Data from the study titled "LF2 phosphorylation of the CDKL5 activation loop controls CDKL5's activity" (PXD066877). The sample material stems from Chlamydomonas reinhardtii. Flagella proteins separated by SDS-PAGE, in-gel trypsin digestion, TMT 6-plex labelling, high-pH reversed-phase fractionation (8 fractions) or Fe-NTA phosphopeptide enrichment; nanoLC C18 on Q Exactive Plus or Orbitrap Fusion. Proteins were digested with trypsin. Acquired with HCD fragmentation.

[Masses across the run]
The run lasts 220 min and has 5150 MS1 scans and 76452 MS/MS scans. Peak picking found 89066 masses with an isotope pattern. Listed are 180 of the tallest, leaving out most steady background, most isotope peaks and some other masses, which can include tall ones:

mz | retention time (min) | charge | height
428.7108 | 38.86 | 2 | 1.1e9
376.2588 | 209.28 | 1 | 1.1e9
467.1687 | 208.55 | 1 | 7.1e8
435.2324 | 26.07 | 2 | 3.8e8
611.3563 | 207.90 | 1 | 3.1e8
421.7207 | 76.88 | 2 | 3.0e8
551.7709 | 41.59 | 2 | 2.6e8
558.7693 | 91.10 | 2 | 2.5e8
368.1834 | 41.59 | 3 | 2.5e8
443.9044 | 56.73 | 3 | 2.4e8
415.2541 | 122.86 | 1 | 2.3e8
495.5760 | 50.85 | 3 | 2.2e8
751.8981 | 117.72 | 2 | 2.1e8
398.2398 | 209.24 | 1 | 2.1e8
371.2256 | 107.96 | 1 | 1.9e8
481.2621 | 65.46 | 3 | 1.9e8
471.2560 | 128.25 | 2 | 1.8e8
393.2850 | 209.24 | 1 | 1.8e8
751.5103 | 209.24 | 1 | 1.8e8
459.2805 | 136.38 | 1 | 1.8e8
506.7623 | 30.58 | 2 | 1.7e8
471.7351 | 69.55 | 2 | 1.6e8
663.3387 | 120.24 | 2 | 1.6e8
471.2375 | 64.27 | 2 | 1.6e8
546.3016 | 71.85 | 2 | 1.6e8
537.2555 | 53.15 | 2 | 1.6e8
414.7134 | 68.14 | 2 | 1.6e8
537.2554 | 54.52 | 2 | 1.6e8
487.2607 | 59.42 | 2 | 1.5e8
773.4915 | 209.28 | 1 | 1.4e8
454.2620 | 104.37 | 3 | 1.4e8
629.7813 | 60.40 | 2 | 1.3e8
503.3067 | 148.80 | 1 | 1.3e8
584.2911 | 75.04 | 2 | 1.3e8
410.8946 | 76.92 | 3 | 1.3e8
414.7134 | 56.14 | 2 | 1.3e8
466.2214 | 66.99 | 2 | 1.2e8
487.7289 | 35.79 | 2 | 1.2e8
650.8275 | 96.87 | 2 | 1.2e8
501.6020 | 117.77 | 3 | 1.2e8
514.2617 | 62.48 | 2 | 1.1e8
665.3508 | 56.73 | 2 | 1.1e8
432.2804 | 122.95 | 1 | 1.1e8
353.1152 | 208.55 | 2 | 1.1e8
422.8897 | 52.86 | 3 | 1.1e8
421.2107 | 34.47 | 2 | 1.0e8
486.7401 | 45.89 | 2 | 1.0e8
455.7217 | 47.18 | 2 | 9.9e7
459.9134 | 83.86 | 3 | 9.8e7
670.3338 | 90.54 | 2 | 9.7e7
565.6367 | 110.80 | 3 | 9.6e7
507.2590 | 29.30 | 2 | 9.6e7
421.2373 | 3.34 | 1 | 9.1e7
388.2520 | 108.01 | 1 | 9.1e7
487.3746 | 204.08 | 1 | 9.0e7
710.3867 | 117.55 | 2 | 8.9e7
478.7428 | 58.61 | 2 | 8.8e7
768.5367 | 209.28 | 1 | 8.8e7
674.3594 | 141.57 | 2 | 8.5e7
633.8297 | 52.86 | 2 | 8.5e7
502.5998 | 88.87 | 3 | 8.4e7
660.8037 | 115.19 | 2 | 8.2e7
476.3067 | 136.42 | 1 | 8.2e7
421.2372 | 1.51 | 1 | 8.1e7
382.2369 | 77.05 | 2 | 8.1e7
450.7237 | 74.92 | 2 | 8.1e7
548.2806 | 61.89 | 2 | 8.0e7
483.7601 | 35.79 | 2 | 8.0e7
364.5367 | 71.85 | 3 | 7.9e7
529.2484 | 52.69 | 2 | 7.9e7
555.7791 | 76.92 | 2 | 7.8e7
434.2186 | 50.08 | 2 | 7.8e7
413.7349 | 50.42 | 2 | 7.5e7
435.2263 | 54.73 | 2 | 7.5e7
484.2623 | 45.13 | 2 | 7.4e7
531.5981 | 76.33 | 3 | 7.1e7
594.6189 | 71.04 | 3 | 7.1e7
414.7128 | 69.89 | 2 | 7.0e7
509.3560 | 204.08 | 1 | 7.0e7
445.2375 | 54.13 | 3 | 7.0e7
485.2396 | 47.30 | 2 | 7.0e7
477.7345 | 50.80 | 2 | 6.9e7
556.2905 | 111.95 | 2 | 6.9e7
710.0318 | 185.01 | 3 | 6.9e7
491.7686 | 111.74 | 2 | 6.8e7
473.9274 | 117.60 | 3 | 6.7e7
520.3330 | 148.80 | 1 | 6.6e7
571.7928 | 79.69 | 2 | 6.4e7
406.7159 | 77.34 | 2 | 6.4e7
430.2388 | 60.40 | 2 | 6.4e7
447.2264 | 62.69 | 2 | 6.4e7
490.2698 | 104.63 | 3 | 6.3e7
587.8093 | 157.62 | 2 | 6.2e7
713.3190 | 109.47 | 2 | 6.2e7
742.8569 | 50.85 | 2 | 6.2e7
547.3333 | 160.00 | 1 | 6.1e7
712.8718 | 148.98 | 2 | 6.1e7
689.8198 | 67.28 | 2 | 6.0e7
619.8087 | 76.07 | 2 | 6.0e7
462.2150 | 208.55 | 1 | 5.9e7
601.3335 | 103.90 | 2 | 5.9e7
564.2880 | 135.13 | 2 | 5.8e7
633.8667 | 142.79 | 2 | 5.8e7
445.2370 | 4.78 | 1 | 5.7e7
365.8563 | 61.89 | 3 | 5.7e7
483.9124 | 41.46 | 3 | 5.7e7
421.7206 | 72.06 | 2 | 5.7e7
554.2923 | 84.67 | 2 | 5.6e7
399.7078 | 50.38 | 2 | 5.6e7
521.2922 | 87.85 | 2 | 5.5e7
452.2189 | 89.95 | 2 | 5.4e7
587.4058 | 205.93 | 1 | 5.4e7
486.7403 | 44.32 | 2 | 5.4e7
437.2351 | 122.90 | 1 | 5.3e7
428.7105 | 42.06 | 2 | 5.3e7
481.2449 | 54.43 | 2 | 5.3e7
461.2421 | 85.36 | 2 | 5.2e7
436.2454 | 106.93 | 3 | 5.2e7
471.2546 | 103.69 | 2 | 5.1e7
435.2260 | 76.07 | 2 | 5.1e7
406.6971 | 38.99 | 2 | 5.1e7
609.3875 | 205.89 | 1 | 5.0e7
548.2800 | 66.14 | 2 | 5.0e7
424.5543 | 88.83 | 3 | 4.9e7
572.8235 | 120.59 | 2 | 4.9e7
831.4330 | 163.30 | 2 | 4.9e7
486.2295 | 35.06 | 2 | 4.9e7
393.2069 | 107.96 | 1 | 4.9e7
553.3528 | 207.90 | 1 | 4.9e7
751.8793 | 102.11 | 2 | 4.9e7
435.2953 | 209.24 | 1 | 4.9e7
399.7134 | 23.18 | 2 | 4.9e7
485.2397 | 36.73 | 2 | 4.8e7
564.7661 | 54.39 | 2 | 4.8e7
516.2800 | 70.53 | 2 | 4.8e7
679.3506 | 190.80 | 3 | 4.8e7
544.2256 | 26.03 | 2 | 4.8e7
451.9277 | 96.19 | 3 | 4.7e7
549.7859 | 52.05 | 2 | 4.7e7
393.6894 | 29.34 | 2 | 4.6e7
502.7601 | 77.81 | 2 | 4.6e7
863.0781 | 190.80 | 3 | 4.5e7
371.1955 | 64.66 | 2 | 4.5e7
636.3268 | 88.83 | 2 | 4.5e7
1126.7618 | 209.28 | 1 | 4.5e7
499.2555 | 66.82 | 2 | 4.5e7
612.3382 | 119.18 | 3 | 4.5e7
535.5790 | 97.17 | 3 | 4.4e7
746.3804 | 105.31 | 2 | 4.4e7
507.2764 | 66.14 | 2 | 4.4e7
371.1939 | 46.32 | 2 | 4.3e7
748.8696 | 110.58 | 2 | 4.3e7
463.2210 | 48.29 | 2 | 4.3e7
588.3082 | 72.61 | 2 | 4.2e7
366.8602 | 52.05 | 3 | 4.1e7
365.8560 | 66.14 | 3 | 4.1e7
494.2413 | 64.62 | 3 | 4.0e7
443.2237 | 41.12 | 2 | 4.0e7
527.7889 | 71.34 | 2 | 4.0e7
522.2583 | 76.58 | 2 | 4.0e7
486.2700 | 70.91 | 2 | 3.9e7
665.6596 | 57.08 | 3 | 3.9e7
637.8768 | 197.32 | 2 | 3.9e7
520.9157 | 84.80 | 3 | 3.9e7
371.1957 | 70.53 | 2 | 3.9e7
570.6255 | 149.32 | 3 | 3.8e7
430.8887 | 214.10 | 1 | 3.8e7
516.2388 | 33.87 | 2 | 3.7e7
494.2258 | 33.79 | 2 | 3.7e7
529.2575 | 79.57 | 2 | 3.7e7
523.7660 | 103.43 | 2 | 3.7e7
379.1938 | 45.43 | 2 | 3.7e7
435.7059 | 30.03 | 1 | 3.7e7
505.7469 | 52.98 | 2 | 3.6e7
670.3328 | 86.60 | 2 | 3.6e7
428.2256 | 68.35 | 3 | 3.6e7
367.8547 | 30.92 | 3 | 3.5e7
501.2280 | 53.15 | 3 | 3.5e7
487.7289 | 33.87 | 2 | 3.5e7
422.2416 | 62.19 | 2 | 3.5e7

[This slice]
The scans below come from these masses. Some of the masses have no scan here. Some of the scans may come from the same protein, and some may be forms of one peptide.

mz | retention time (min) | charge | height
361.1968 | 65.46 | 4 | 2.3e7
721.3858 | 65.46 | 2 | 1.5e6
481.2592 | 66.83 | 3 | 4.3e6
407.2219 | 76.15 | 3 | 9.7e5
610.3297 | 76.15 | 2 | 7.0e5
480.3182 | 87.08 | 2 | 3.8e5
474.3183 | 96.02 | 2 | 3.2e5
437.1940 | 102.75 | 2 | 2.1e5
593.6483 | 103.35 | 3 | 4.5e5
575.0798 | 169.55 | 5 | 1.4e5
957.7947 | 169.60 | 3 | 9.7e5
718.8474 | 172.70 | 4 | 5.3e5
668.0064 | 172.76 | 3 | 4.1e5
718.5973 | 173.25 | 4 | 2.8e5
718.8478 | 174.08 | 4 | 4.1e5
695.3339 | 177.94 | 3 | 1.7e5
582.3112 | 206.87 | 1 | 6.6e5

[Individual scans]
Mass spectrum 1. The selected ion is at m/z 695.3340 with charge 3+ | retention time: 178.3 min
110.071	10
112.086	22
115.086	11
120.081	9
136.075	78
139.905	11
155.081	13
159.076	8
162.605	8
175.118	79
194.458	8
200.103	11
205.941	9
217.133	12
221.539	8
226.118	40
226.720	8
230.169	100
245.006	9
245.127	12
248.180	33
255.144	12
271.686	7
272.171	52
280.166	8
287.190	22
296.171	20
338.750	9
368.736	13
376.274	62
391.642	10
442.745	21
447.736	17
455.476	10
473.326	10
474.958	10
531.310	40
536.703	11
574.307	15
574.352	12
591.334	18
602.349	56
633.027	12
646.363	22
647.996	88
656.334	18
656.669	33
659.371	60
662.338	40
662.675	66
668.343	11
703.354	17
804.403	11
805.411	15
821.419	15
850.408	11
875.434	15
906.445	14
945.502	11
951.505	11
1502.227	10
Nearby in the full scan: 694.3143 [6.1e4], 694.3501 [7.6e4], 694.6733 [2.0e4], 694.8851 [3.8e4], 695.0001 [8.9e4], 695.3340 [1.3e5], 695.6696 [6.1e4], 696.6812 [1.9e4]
Peak annotations: 175.118 -> y1 +R; 272.171 -> y2 +P; 591.334 -> y4 +YR; 296.171 -> y4^2+; 821.419 -> y6 +TE; 287.190 -> b1 +[+229.1629]-G; 531.310 -> b3 +PF; 602.349 -> b4 +A; 659.371 -> b5 +G; 255.144 -> y2-17; 574.307 -> y4-17; 703.354 -> y5-17; 804.403 -> y6-17; 875.434 -> y7-17; 574.352 -> a4; 662.338 -> prec-98^3+; 112.086 -> immonium R-17; 120.081 -> immonium F; 136.075 -> immonium Y; 230.169 -> intact tag; 662.675 -> prec-98^3+ isotope; 805.411 -> y6-17 isotope
Best hit: [+229.1629]-GPFAGTS[+79.9663]TYATEYRPR picked at isotope +1
Reliability: low
Alternatives: [+229.1629]-GPFAGT[+79.9663]STYATEYRPR picked at isotope +1 [very low]; [+229.1629]-GPFAGTST[+79.9663]YATEYRPR picked at isotope +1 [very low]
Positional isomers that this scan does not fully resolve.
Protein: Uncharacterized protein (CHLRE_06g278194v5, A8J907)

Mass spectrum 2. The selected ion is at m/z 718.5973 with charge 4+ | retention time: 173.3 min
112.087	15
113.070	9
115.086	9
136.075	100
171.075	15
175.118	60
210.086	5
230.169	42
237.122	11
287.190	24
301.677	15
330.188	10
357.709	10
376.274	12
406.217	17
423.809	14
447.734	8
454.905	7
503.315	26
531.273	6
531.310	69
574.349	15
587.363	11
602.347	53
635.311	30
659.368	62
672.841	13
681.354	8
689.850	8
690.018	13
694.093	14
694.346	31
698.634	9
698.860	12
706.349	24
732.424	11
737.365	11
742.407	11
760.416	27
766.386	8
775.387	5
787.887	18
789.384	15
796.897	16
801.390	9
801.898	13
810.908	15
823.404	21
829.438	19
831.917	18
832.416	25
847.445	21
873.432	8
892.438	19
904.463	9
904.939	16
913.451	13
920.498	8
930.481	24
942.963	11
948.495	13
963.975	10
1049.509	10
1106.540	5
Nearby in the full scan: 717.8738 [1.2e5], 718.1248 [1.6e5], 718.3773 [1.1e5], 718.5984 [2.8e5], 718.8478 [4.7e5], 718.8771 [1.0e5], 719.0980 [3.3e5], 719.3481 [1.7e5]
Peak annotations: 175.118 -> y1 +R; 635.311 -> y5; 706.349 -> y6 +A; 287.190 -> b1 +[+229.1629]-G; 531.310 -> b3 +PF; 602.347 -> b4 +A; 659.368 -> b5 +G; 760.416 -> b6 +T; 847.445 -> b7 +S; 948.495 -> b8 +T; 789.384 -> y7-98; 681.354 -> y11-98^2+; 831.917 -> y14-98^2+; 913.451 -> y15-98^2+; 963.975 -> y16-98^2+; 742.407 -> b6-18; 829.438 -> b7-18; 930.481 -> b8-18; 503.315 -> a3; 574.349 -> a4; 732.424 -> a6; 920.498 -> a8; 694.093 -> prec-98^4+; 112.087 -> immonium R-17; 136.075 -> immonium Y; 230.169 -> intact tag; 694.346 -> prec-98^4+ isotope; 832.416 -> y14-98^2+ isotope
Best hit: [+229.1629]-GPFAGTSTYATEYRPRT[+79.9663]APAYER
Reliability: high
Protein: Uncharacterized protein (CHLRE_06g278194v5, A8J907)

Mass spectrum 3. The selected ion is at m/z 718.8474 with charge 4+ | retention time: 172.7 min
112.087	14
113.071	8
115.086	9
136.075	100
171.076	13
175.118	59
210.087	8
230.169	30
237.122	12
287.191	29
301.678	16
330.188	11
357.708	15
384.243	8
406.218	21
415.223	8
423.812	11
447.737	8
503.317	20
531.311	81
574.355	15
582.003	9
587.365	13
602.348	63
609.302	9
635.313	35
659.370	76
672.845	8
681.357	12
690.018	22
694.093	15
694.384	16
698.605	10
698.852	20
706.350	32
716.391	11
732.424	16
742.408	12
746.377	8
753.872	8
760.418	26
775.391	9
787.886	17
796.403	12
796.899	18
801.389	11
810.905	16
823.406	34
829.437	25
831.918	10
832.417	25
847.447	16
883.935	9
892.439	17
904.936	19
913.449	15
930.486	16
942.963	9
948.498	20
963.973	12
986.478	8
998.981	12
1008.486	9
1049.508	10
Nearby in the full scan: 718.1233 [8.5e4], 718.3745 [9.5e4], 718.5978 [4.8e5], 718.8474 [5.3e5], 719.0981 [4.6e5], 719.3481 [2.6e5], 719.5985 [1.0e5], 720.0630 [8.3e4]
Peak annotations: 175.118 -> y1 +R; 635.313 -> y5; 706.350 -> y6 +A; 287.191 -> b1 +[+229.1629]-G; 384.243 -> b2 +P; 531.311 -> b3 +F; 602.348 -> b4 +A; 659.370 -> b5 +G; 760.418 -> b6 +T; 847.447 -> b7 +S; 948.498 -> b8 +T; 681.357 -> y11-98^2+; 796.403 -> y13-98^2+; 831.918 -> y14-98^2+; 913.449 -> y15-98^2+; 963.973 -> y16-98^2+; 742.408 -> b6-18; 829.437 -> b7-18; 930.486 -> b8-18; 503.317 -> a3; 574.355 -> a4; 732.424 -> a6; 112.087 -> immonium R-17; 136.075 -> immonium Y; 230.169 -> intact tag; 796.899 -> y13-98^2+ isotope; 832.417 -> y14-98^2+ isotope
Best hit: [+229.1629]-GPFAGTSTYATEYRPRT[+79.9663]APAYER picked at isotope +1
Reliability: high
Alternatives: [+229.1629]-GPFAGTSTYAT[+79.9663]EYRPRTAPAYER picked at isotope +1 [very low]
Positional isomers that this scan does not fully resolve.
Protein: Uncharacterized protein (CHLRE_06g278194v5, A8J907)

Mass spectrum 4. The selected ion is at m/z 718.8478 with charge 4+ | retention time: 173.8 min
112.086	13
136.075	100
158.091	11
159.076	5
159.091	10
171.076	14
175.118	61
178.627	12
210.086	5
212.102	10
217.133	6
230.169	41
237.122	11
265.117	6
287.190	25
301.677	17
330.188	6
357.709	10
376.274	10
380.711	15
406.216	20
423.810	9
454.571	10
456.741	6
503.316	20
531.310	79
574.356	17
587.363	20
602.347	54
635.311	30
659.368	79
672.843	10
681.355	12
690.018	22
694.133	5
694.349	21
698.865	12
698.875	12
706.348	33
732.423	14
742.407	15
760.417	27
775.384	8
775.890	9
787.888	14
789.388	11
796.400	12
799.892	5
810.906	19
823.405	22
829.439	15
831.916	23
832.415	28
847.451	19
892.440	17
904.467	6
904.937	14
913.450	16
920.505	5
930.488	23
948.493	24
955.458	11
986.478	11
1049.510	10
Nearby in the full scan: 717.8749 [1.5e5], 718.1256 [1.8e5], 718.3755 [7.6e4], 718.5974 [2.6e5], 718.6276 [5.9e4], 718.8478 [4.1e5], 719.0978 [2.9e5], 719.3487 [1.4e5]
Peak annotations: 175.118 -> y1 +R; 635.311 -> y5; 706.348 -> y6 +A; 287.190 -> b1 +[+229.1629]-G; 531.310 -> b3 +PF; 602.347 -> b4 +A; 659.368 -> b5 +G; 760.417 -> b6 +T; 847.451 -> b7 +S; 948.493 -> b8 +T; 158.091 -> y1-17; 789.388 -> y7-98; 681.355 -> y11-98^2+; 796.400 -> y13-98^2+; 831.916 -> y14-98^2+; 913.450 -> y15-98^2+; 742.407 -> b6-18; 829.439 -> b7-18; 930.488 -> b8-18; 503.316 -> a3; 574.356 -> a4; 732.423 -> a6; 920.505 -> a8; 159.076 -> int GT; 237.122 -> int TY-28; 265.117 -> int TY; 112.086 -> immonium R-17; 136.075 -> immonium Y; 230.169 -> intact tag; 832.415 -> y14-98^2+ isotope
Best hit: [+229.1629]-GPFAGTSTYATEYRPRT[+79.9663]APAYER picked at isotope +1
Reliability: high
Protein: Uncharacterized protein (CHLRE_06g278194v5, A8J907)

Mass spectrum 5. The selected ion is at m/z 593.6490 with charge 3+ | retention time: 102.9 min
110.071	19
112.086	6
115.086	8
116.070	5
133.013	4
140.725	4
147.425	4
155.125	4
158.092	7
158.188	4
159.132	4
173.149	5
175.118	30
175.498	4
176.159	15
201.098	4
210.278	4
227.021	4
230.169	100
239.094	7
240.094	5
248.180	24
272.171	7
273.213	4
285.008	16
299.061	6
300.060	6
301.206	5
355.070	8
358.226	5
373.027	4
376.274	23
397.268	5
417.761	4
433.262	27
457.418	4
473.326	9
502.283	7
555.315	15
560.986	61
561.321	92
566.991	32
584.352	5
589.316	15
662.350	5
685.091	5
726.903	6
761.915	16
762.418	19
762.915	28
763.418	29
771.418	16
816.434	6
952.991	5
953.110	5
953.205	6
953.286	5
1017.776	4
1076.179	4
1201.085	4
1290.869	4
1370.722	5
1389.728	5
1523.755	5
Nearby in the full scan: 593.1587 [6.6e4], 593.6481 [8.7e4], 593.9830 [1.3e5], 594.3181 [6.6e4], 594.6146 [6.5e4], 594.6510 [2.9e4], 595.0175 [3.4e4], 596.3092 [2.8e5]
Peak annotations: -
Best hit: unassigned

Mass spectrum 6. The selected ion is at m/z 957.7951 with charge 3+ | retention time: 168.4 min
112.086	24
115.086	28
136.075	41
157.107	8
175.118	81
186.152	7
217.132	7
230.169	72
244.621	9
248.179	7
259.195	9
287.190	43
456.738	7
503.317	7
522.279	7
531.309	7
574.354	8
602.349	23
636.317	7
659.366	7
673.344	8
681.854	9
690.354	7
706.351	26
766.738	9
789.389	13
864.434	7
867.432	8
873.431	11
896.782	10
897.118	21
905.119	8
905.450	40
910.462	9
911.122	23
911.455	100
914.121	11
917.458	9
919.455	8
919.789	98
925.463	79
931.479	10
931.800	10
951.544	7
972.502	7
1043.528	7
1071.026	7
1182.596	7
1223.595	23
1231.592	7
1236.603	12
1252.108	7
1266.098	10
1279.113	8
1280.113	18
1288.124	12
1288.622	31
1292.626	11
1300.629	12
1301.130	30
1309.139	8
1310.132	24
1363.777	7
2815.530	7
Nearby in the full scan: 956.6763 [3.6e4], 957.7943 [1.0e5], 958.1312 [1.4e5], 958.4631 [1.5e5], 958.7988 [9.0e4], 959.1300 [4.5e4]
Peak annotations: 175.118 -> y1 +R; 706.351 -> y6; 690.354 -> y11^2+; 287.190 -> b1 +[+229.1629]-G; 531.309 -> b3 +PF; 602.349 -> b4 +A; 659.366 -> b5 +G; 157.107 -> y1-18; 789.389 -> y7-18; 1043.528 -> y9-17; 681.854 -> y11-17^2+; 259.195 -> a1; 503.317 -> a3; 574.354 -> a4; 112.086 -> immonium R-17; 136.075 -> immonium Y; 230.169 -> intact tag
Best hit: [+229.1629]-GPFAGT[+79.9663]STYATEYRPRTAPAYER
Reliability: very low
Alternatives: [+229.1629]-GPFAGTSTYAT[+79.9663]EYRPRTAPAYER [very low]; [+229.1629]-GPFAGTS[+79.9663]TYATEYRPRTAPAYER [very low]; [+229.1629]-GPFAGTSTYATEYRPRT[+79.9663]APAYER [very low]
Positional isomers that this scan does not fully resolve.
Protein: Uncharacterized protein (CHLRE_06g278194v5, A8J907), if the peptide is right

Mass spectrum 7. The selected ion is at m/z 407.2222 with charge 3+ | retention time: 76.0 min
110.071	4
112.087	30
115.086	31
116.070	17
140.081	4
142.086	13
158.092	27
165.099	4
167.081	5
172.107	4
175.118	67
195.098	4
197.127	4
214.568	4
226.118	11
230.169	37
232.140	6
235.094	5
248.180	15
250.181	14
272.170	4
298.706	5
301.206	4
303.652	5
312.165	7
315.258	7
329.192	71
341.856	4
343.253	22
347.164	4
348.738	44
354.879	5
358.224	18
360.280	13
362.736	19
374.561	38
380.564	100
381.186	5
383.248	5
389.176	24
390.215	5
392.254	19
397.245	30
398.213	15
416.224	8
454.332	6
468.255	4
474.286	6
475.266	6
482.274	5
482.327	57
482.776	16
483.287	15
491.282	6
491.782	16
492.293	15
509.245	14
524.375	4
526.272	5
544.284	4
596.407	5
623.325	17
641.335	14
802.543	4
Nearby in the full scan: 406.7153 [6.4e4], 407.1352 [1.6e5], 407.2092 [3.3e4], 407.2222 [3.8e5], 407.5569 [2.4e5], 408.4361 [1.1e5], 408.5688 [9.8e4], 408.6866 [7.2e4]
Peak annotations: 175.118 -> y1 +R; 232.140 -> y2 +G; 329.192 -> y3 +P; 165.099 -> y3^2+; 343.253 -> b1 +[+229.1629]-L; 250.181 -> b2^2+ +R; 596.407 -> b3 +P; 298.706 -> b3^2+; 362.736 -> b4^2+ +Q; 158.092 -> y1-17; 312.165 -> y3-17; 398.213 -> y4-98; 526.272 -> y5-98; 623.325 -> y6-98; 390.215 -> y7-98^2+; 482.327 -> b2-17; 397.245 -> b5-98^2+; 474.286 -> b7-98^2+; 315.258 -> a1; 374.561 -> prec-98^3+; 226.118 -> int PQ; 112.087 -> immonium R-17; 230.169 -> intact tag
Best hit: [+229.1629]-LRPQS[+79.9663]PGR
Reliability: very high
Protein: Uncharacterized protein (CHLRE_03g205000v5, A0A2K3DZ62)

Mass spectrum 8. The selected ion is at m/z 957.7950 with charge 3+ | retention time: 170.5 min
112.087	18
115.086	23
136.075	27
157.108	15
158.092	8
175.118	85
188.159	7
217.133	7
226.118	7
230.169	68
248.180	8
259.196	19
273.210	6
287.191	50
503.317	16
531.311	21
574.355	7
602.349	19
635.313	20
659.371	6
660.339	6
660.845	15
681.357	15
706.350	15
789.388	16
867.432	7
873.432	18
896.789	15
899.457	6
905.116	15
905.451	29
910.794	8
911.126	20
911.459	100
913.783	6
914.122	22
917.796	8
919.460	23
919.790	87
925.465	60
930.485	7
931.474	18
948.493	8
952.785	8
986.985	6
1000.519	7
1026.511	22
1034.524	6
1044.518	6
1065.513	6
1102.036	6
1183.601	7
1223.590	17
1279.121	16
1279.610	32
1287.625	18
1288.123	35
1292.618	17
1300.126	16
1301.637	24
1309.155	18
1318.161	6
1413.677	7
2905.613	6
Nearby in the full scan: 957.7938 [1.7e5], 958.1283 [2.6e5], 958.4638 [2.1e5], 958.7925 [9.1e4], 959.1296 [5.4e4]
Same neutral mass as scan 2, in a different charge state, but 3 min earlier. The peaks in common include scan 2's b1, b3, b4, b5, b8, y1, y5 and y6.
Peak annotations: 175.118 -> y1 +R; 635.313 -> y5; 706.350 -> y6 +A; 287.191 -> b1 +[+229.1629]-G; 531.311 -> b3 +PF; 602.349 -> b4 +A; 659.371 -> b5 +G; 948.493 -> b8 +TST; 157.108 -> y1-18; 158.092 -> y1-17; 789.388 -> y7-98; 681.357 -> y11-98^2+; 930.485 -> b8-18; 1034.524 -> b17-98^2+; 259.196 -> a1; 503.317 -> a3; 574.355 -> a4; 112.087 -> immonium R-17; 136.075 -> immonium Y; 230.169 -> intact tag
Best hit: [+229.1629]-GPFAGTSTYATEYRPRT[+79.9663]APAYER
Reliability: high
Protein: Uncharacterized protein (CHLRE_06g278194v5, A8J907)

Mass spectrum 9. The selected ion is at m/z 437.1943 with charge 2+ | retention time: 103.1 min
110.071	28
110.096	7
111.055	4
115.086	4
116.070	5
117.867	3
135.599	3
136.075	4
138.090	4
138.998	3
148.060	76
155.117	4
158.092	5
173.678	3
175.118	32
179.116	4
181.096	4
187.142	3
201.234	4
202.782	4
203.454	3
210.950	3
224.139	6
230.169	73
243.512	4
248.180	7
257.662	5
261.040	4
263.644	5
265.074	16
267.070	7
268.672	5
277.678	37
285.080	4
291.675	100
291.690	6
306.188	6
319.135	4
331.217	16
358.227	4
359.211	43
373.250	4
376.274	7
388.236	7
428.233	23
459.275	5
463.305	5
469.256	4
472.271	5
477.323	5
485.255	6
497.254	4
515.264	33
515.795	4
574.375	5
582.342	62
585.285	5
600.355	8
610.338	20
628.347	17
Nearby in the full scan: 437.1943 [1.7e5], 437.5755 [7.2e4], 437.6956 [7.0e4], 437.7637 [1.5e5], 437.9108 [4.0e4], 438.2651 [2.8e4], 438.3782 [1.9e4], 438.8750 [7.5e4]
Peak annotations: -
Best hit: unknown

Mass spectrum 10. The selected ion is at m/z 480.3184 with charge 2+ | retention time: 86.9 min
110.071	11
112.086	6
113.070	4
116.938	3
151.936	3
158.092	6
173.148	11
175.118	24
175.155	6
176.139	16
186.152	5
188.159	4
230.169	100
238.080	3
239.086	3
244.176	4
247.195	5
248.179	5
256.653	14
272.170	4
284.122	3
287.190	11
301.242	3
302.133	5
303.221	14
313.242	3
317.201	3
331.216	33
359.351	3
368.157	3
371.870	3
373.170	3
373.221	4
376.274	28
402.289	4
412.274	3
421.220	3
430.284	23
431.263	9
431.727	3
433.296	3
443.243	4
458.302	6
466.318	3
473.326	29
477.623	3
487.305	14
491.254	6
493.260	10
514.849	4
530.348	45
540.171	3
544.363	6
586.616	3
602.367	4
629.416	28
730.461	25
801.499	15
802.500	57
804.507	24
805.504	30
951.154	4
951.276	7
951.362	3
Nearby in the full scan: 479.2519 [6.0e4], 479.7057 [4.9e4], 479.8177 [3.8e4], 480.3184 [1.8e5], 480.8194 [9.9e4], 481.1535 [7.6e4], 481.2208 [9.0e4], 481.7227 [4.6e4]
Peak annotations: -
Best hit: none found

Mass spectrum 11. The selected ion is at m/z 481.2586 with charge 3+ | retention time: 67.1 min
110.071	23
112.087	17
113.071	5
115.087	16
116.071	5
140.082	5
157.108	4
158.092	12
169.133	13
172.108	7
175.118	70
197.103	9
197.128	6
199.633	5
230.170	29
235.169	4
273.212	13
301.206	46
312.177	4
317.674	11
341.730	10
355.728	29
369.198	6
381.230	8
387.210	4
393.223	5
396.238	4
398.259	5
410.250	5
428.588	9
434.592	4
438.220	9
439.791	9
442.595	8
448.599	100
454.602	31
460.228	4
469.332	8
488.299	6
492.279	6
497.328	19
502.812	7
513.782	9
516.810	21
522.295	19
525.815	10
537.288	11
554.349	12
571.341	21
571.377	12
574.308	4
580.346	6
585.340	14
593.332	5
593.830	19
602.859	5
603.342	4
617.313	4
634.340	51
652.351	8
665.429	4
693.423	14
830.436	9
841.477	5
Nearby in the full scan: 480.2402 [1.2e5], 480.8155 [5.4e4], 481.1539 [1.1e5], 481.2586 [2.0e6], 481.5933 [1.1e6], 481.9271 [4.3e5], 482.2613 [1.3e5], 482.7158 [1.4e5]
Peak annotations: 175.118 -> y1 +R; 312.177 -> y2 +H; 369.198 -> y3 +G; 301.206 -> b1 +[+229.1629]-A; 398.259 -> b2 +P; 497.328 -> b3 +V; 554.349 -> b4 +G; 355.728 -> b5^2+ +R; 537.288 -> b8^2+ +PVS[+79.9663]; 157.108 -> y1-18; 158.092 -> y1-17; 438.220 -> y4-98; 317.674 -> y6-98^2+; 522.295 -> y10-98^2+; 693.423 -> b5-17; 488.299 -> b8-98^2+; 516.810 -> b9-98^2+; 585.340 -> b10-98^2+; 273.212 -> a1; 469.332 -> a3; 448.599 -> prec-98^3+; 169.133 -> int PV-28; 197.128 -> int PV; 410.250 -> int PVGR; 110.071 -> immonium H; 112.087 -> immonium R-17; 230.170 -> intact tag
Best hit: [+229.1629]-APVGRPVS[+79.9663]GHR
Reliability: very high
Protein: Uncharacterized protein (CHLRE_06g278194v5, A8J907)

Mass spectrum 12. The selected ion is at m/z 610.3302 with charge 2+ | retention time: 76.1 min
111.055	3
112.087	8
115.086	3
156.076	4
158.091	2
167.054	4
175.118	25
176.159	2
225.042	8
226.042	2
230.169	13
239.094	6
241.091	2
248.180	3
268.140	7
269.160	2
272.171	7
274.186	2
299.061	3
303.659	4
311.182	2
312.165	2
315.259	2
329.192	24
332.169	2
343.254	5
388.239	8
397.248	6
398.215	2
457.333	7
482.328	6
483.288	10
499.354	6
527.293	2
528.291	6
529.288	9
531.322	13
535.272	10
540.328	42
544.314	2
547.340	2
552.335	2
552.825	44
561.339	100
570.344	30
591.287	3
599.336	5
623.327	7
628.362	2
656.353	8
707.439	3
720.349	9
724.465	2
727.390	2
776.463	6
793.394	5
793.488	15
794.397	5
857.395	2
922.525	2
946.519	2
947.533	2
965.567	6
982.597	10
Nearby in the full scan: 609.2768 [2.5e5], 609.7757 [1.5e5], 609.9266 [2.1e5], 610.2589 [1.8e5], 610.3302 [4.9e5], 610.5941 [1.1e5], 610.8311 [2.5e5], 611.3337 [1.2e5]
The same neutral mass as scan 7, in a different charge state and at about the same time. Recurring here: scan 7's b1, y1 and y3.
Peak annotations: 175.118 -> y1 +R; 329.192 -> y3 +PG; 343.254 -> b1 +[+229.1629]-L; 499.354 -> b2 +R; 724.465 -> b4 +PQ; 158.091 -> y1-17; 311.182 -> y3-18; 312.165 -> y3-17; 398.215 -> y4-98; 623.327 -> y6-98; 482.328 -> b2-17; 707.439 -> b4-17; 793.488 -> b5-98; 397.248 -> b5-98^2+; 315.259 -> a1; 561.339 -> prec-98^2+; 112.087 -> immonium R-17; 230.169 -> intact tag
Best hit: [+229.1629]-LRPQS[+79.9663]PGR
Reliability: very high
Protein: Uncharacterized protein (CHLRE_03g205000v5, A0A2K3DZ62)

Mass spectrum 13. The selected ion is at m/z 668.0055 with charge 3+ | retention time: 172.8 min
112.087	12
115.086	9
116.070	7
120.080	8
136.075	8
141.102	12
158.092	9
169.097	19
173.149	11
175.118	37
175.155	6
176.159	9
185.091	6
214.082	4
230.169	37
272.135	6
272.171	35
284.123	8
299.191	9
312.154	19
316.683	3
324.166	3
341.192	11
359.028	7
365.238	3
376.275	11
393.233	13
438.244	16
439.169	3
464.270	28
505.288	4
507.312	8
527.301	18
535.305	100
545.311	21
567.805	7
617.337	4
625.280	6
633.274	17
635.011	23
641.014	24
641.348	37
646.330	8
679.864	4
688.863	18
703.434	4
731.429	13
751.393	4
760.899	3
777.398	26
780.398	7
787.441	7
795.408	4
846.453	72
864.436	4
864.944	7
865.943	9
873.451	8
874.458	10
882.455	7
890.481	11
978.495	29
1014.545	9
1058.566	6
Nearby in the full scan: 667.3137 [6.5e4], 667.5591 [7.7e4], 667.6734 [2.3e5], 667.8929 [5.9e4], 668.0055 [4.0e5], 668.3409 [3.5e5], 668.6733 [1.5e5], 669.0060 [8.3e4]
Peak annotations: 175.118 -> y1 +R; 272.171 -> y2 +P; 439.169 -> y3 +S[+79.9663]; 633.274 -> y5 +PP; 393.233 -> b1 +[+229.1629]-Y; 464.270 -> b2 +A; 535.305 -> b3 +A; 731.429 -> b5 +PV; 846.453 -> b6 +D; 1014.545 -> b8 +PA; 158.092 -> y1-17; 341.192 -> y3-98; 438.244 -> y4-98; 777.398 -> y7-98; 890.481 -> y8-98; 1058.566 -> y10-98; 365.238 -> a1; 507.312 -> a3; 703.434 -> a5; 141.102 -> int AP-28; 169.097 -> int AP; 284.123 -> int DPA; 312.154 -> int PVD; 112.087 -> immonium R-17; 136.075 -> immonium Y; 230.169 -> intact tag
Best hit: [+229.1629]-YAAPVDPALNQPPS[+79.9663]PR
Reliability: very high
Protein: Uncharacterized protein (CHLRE_12g488750v5, A0A2K3D283)

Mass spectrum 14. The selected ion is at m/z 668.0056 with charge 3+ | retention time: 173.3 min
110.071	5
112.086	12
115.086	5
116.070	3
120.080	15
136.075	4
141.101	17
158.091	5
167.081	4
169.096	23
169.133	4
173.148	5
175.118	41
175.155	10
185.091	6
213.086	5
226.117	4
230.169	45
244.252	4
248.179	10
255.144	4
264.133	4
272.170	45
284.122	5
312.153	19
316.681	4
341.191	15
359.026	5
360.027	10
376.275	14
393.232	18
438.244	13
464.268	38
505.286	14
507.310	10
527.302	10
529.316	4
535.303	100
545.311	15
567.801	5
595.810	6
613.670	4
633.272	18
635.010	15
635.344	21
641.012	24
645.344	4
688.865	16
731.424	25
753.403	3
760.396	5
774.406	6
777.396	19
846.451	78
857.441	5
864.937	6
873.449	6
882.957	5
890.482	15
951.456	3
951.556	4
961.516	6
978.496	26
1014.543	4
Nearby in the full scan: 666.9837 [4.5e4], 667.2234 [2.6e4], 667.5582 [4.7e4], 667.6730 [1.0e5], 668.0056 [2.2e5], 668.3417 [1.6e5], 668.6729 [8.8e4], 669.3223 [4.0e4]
The same precursor as scan 13. The peaks in common include scan 13's b2, b3, b5, b6, b8, y1, y2 and y5.
Peak annotations: 175.118 -> y1 +R; 272.170 -> y2 +P; 633.272 -> y5 +PPS[+79.9663]; 393.232 -> b1 +[+229.1629]-Y; 464.268 -> b2 +A; 535.303 -> b3 +A; 731.424 -> b5 +PV; 846.451 -> b6 +D; 1014.543 -> b8 +PA; 158.091 -> y1-17; 255.144 -> y2-17; 341.191 -> y3-98; 438.244 -> y4-98; 777.396 -> y7-98; 890.482 -> y8-98; 961.516 -> y9-98; 507.310 -> a3; 635.344 -> prec-98^3+; 141.101 -> int AP-28; 169.096 -> int AP; 185.091 -> int DP-28; 213.086 -> int DP; 226.117 -> int QP; 284.122 -> int DPA; 312.153 -> int PVD; 112.086 -> immonium R-17; 136.075 -> immonium Y; 230.169 -> intact tag
Best hit: [+229.1629]-YAAPVDPALNQPPS[+79.9663]PR
Reliability: very high
Protein: Uncharacterized protein (CHLRE_12g488750v5, A0A2K3D283)

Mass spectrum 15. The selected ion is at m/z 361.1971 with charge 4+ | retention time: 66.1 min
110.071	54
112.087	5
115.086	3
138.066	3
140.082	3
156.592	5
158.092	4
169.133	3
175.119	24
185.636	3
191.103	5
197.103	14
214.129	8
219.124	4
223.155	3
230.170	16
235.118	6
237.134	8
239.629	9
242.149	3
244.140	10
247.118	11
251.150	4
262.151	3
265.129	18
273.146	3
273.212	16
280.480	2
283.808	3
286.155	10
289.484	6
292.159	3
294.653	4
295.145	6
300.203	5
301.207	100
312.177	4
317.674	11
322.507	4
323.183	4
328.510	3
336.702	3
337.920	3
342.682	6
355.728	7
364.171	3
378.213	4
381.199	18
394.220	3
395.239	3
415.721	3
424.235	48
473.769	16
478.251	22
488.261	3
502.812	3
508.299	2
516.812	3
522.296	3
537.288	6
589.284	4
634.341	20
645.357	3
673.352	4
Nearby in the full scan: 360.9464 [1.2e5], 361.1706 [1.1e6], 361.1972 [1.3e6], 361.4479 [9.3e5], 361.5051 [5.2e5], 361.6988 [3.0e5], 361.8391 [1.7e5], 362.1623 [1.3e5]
Same neutral mass as scan 11, at another charge. The peaks in common include that scan's b1, b5^2+, b8^2+, y1 and y2.
Peak annotations: 175.119 -> y1 +R; 312.177 -> y2 +H; 156.592 -> y2^2+; 301.207 -> b1 +[+229.1629]-A; 355.728 -> b5^2+; 537.288 -> b8^2+ +PVS[+79.9663]; 158.092 -> y1-17; 317.674 -> y6-98^2+; 424.235 -> y8-98^2+; 473.769 -> y9-98^2+; 522.296 -> y10-98^2+; 516.812 -> b9-98^2+; 273.212 -> a1; 336.702 -> prec-98^4+; 214.129 -> int GR; 110.071 -> immonium H; 112.087 -> immonium R-17; 230.170 -> intact tag
Best hit: [+229.1629]-APVGRPVS[+79.9663]GHR
Reliability: very high
Protein: Uncharacterized protein (CHLRE_06g278194v5, A8J907)

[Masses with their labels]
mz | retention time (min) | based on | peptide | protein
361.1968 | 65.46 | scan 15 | [+229.1629]-APVGRPVS[+79.9663]GHR | Uncharacterized protein (A8J907)
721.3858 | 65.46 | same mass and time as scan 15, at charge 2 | [+229.1629]-APVGRPVS[+79.9663]GHR | Uncharacterized protein (A8J907)
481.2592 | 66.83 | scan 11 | [+229.1629]-APVGRPVS[+79.9663]GHR | Uncharacterized protein (A8J907)
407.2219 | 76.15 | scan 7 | [+229.1629]-LRPQS[+79.9663]PGR | Uncharacterized protein (A0A2K3DZ62)
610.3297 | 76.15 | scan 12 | [+229.1629]-LRPQS[+79.9663]PGR | Uncharacterized protein (A0A2K3DZ62)
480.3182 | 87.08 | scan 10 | unknown | -
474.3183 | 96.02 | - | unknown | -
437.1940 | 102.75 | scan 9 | unknown | -
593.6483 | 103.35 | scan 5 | unknown | -
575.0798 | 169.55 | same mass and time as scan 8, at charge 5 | [+229.1629]-GPFAGTSTYATEYRPRT[+79.9663]APAYER | Uncharacterized protein (A8J907)
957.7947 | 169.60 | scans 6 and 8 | [+229.1629]-GPFAGTSTYATEYRPRT[+79.9663]APAYER | Uncharacterized protein (A8J907)
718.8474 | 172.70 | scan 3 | [+229.1629]-GPFAGTSTYATEYRPRT[+79.9663]APAYER picked at isotope +1 (site uncertain) | Uncharacterized protein (A8J907)
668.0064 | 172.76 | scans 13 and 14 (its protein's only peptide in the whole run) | [+229.1629]-YAAPVDPALNQPPS[+79.9663]PR | Uncharacterized protein (A0A2K3D283) (rests on one peptide)
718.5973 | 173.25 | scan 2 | [+229.1629]-GPFAGTSTYATEYRPRT[+79.9663]APAYER | Uncharacterized protein (A8J907)
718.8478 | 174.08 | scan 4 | [+229.1629]-GPFAGTSTYATEYRPRT[+79.9663]APAYER picked at isotope +1 | Uncharacterized protein (A8J907)
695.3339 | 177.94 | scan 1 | [+229.1629]-GPFAGTS[+79.9663]TYATEYRPR picked at isotope +1 (site uncertain) | Uncharacterized protein (A8J907)
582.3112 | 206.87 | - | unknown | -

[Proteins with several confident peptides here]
- Scans 1, 2, 3, 4, 8, 11 and 15: 3 peptides of Uncharacterized protein (CHLRE_06g278194v5, A8J907). These scans cover residues 277-299 and 400-410 of its 457 residues. Scan 6 may belong here too.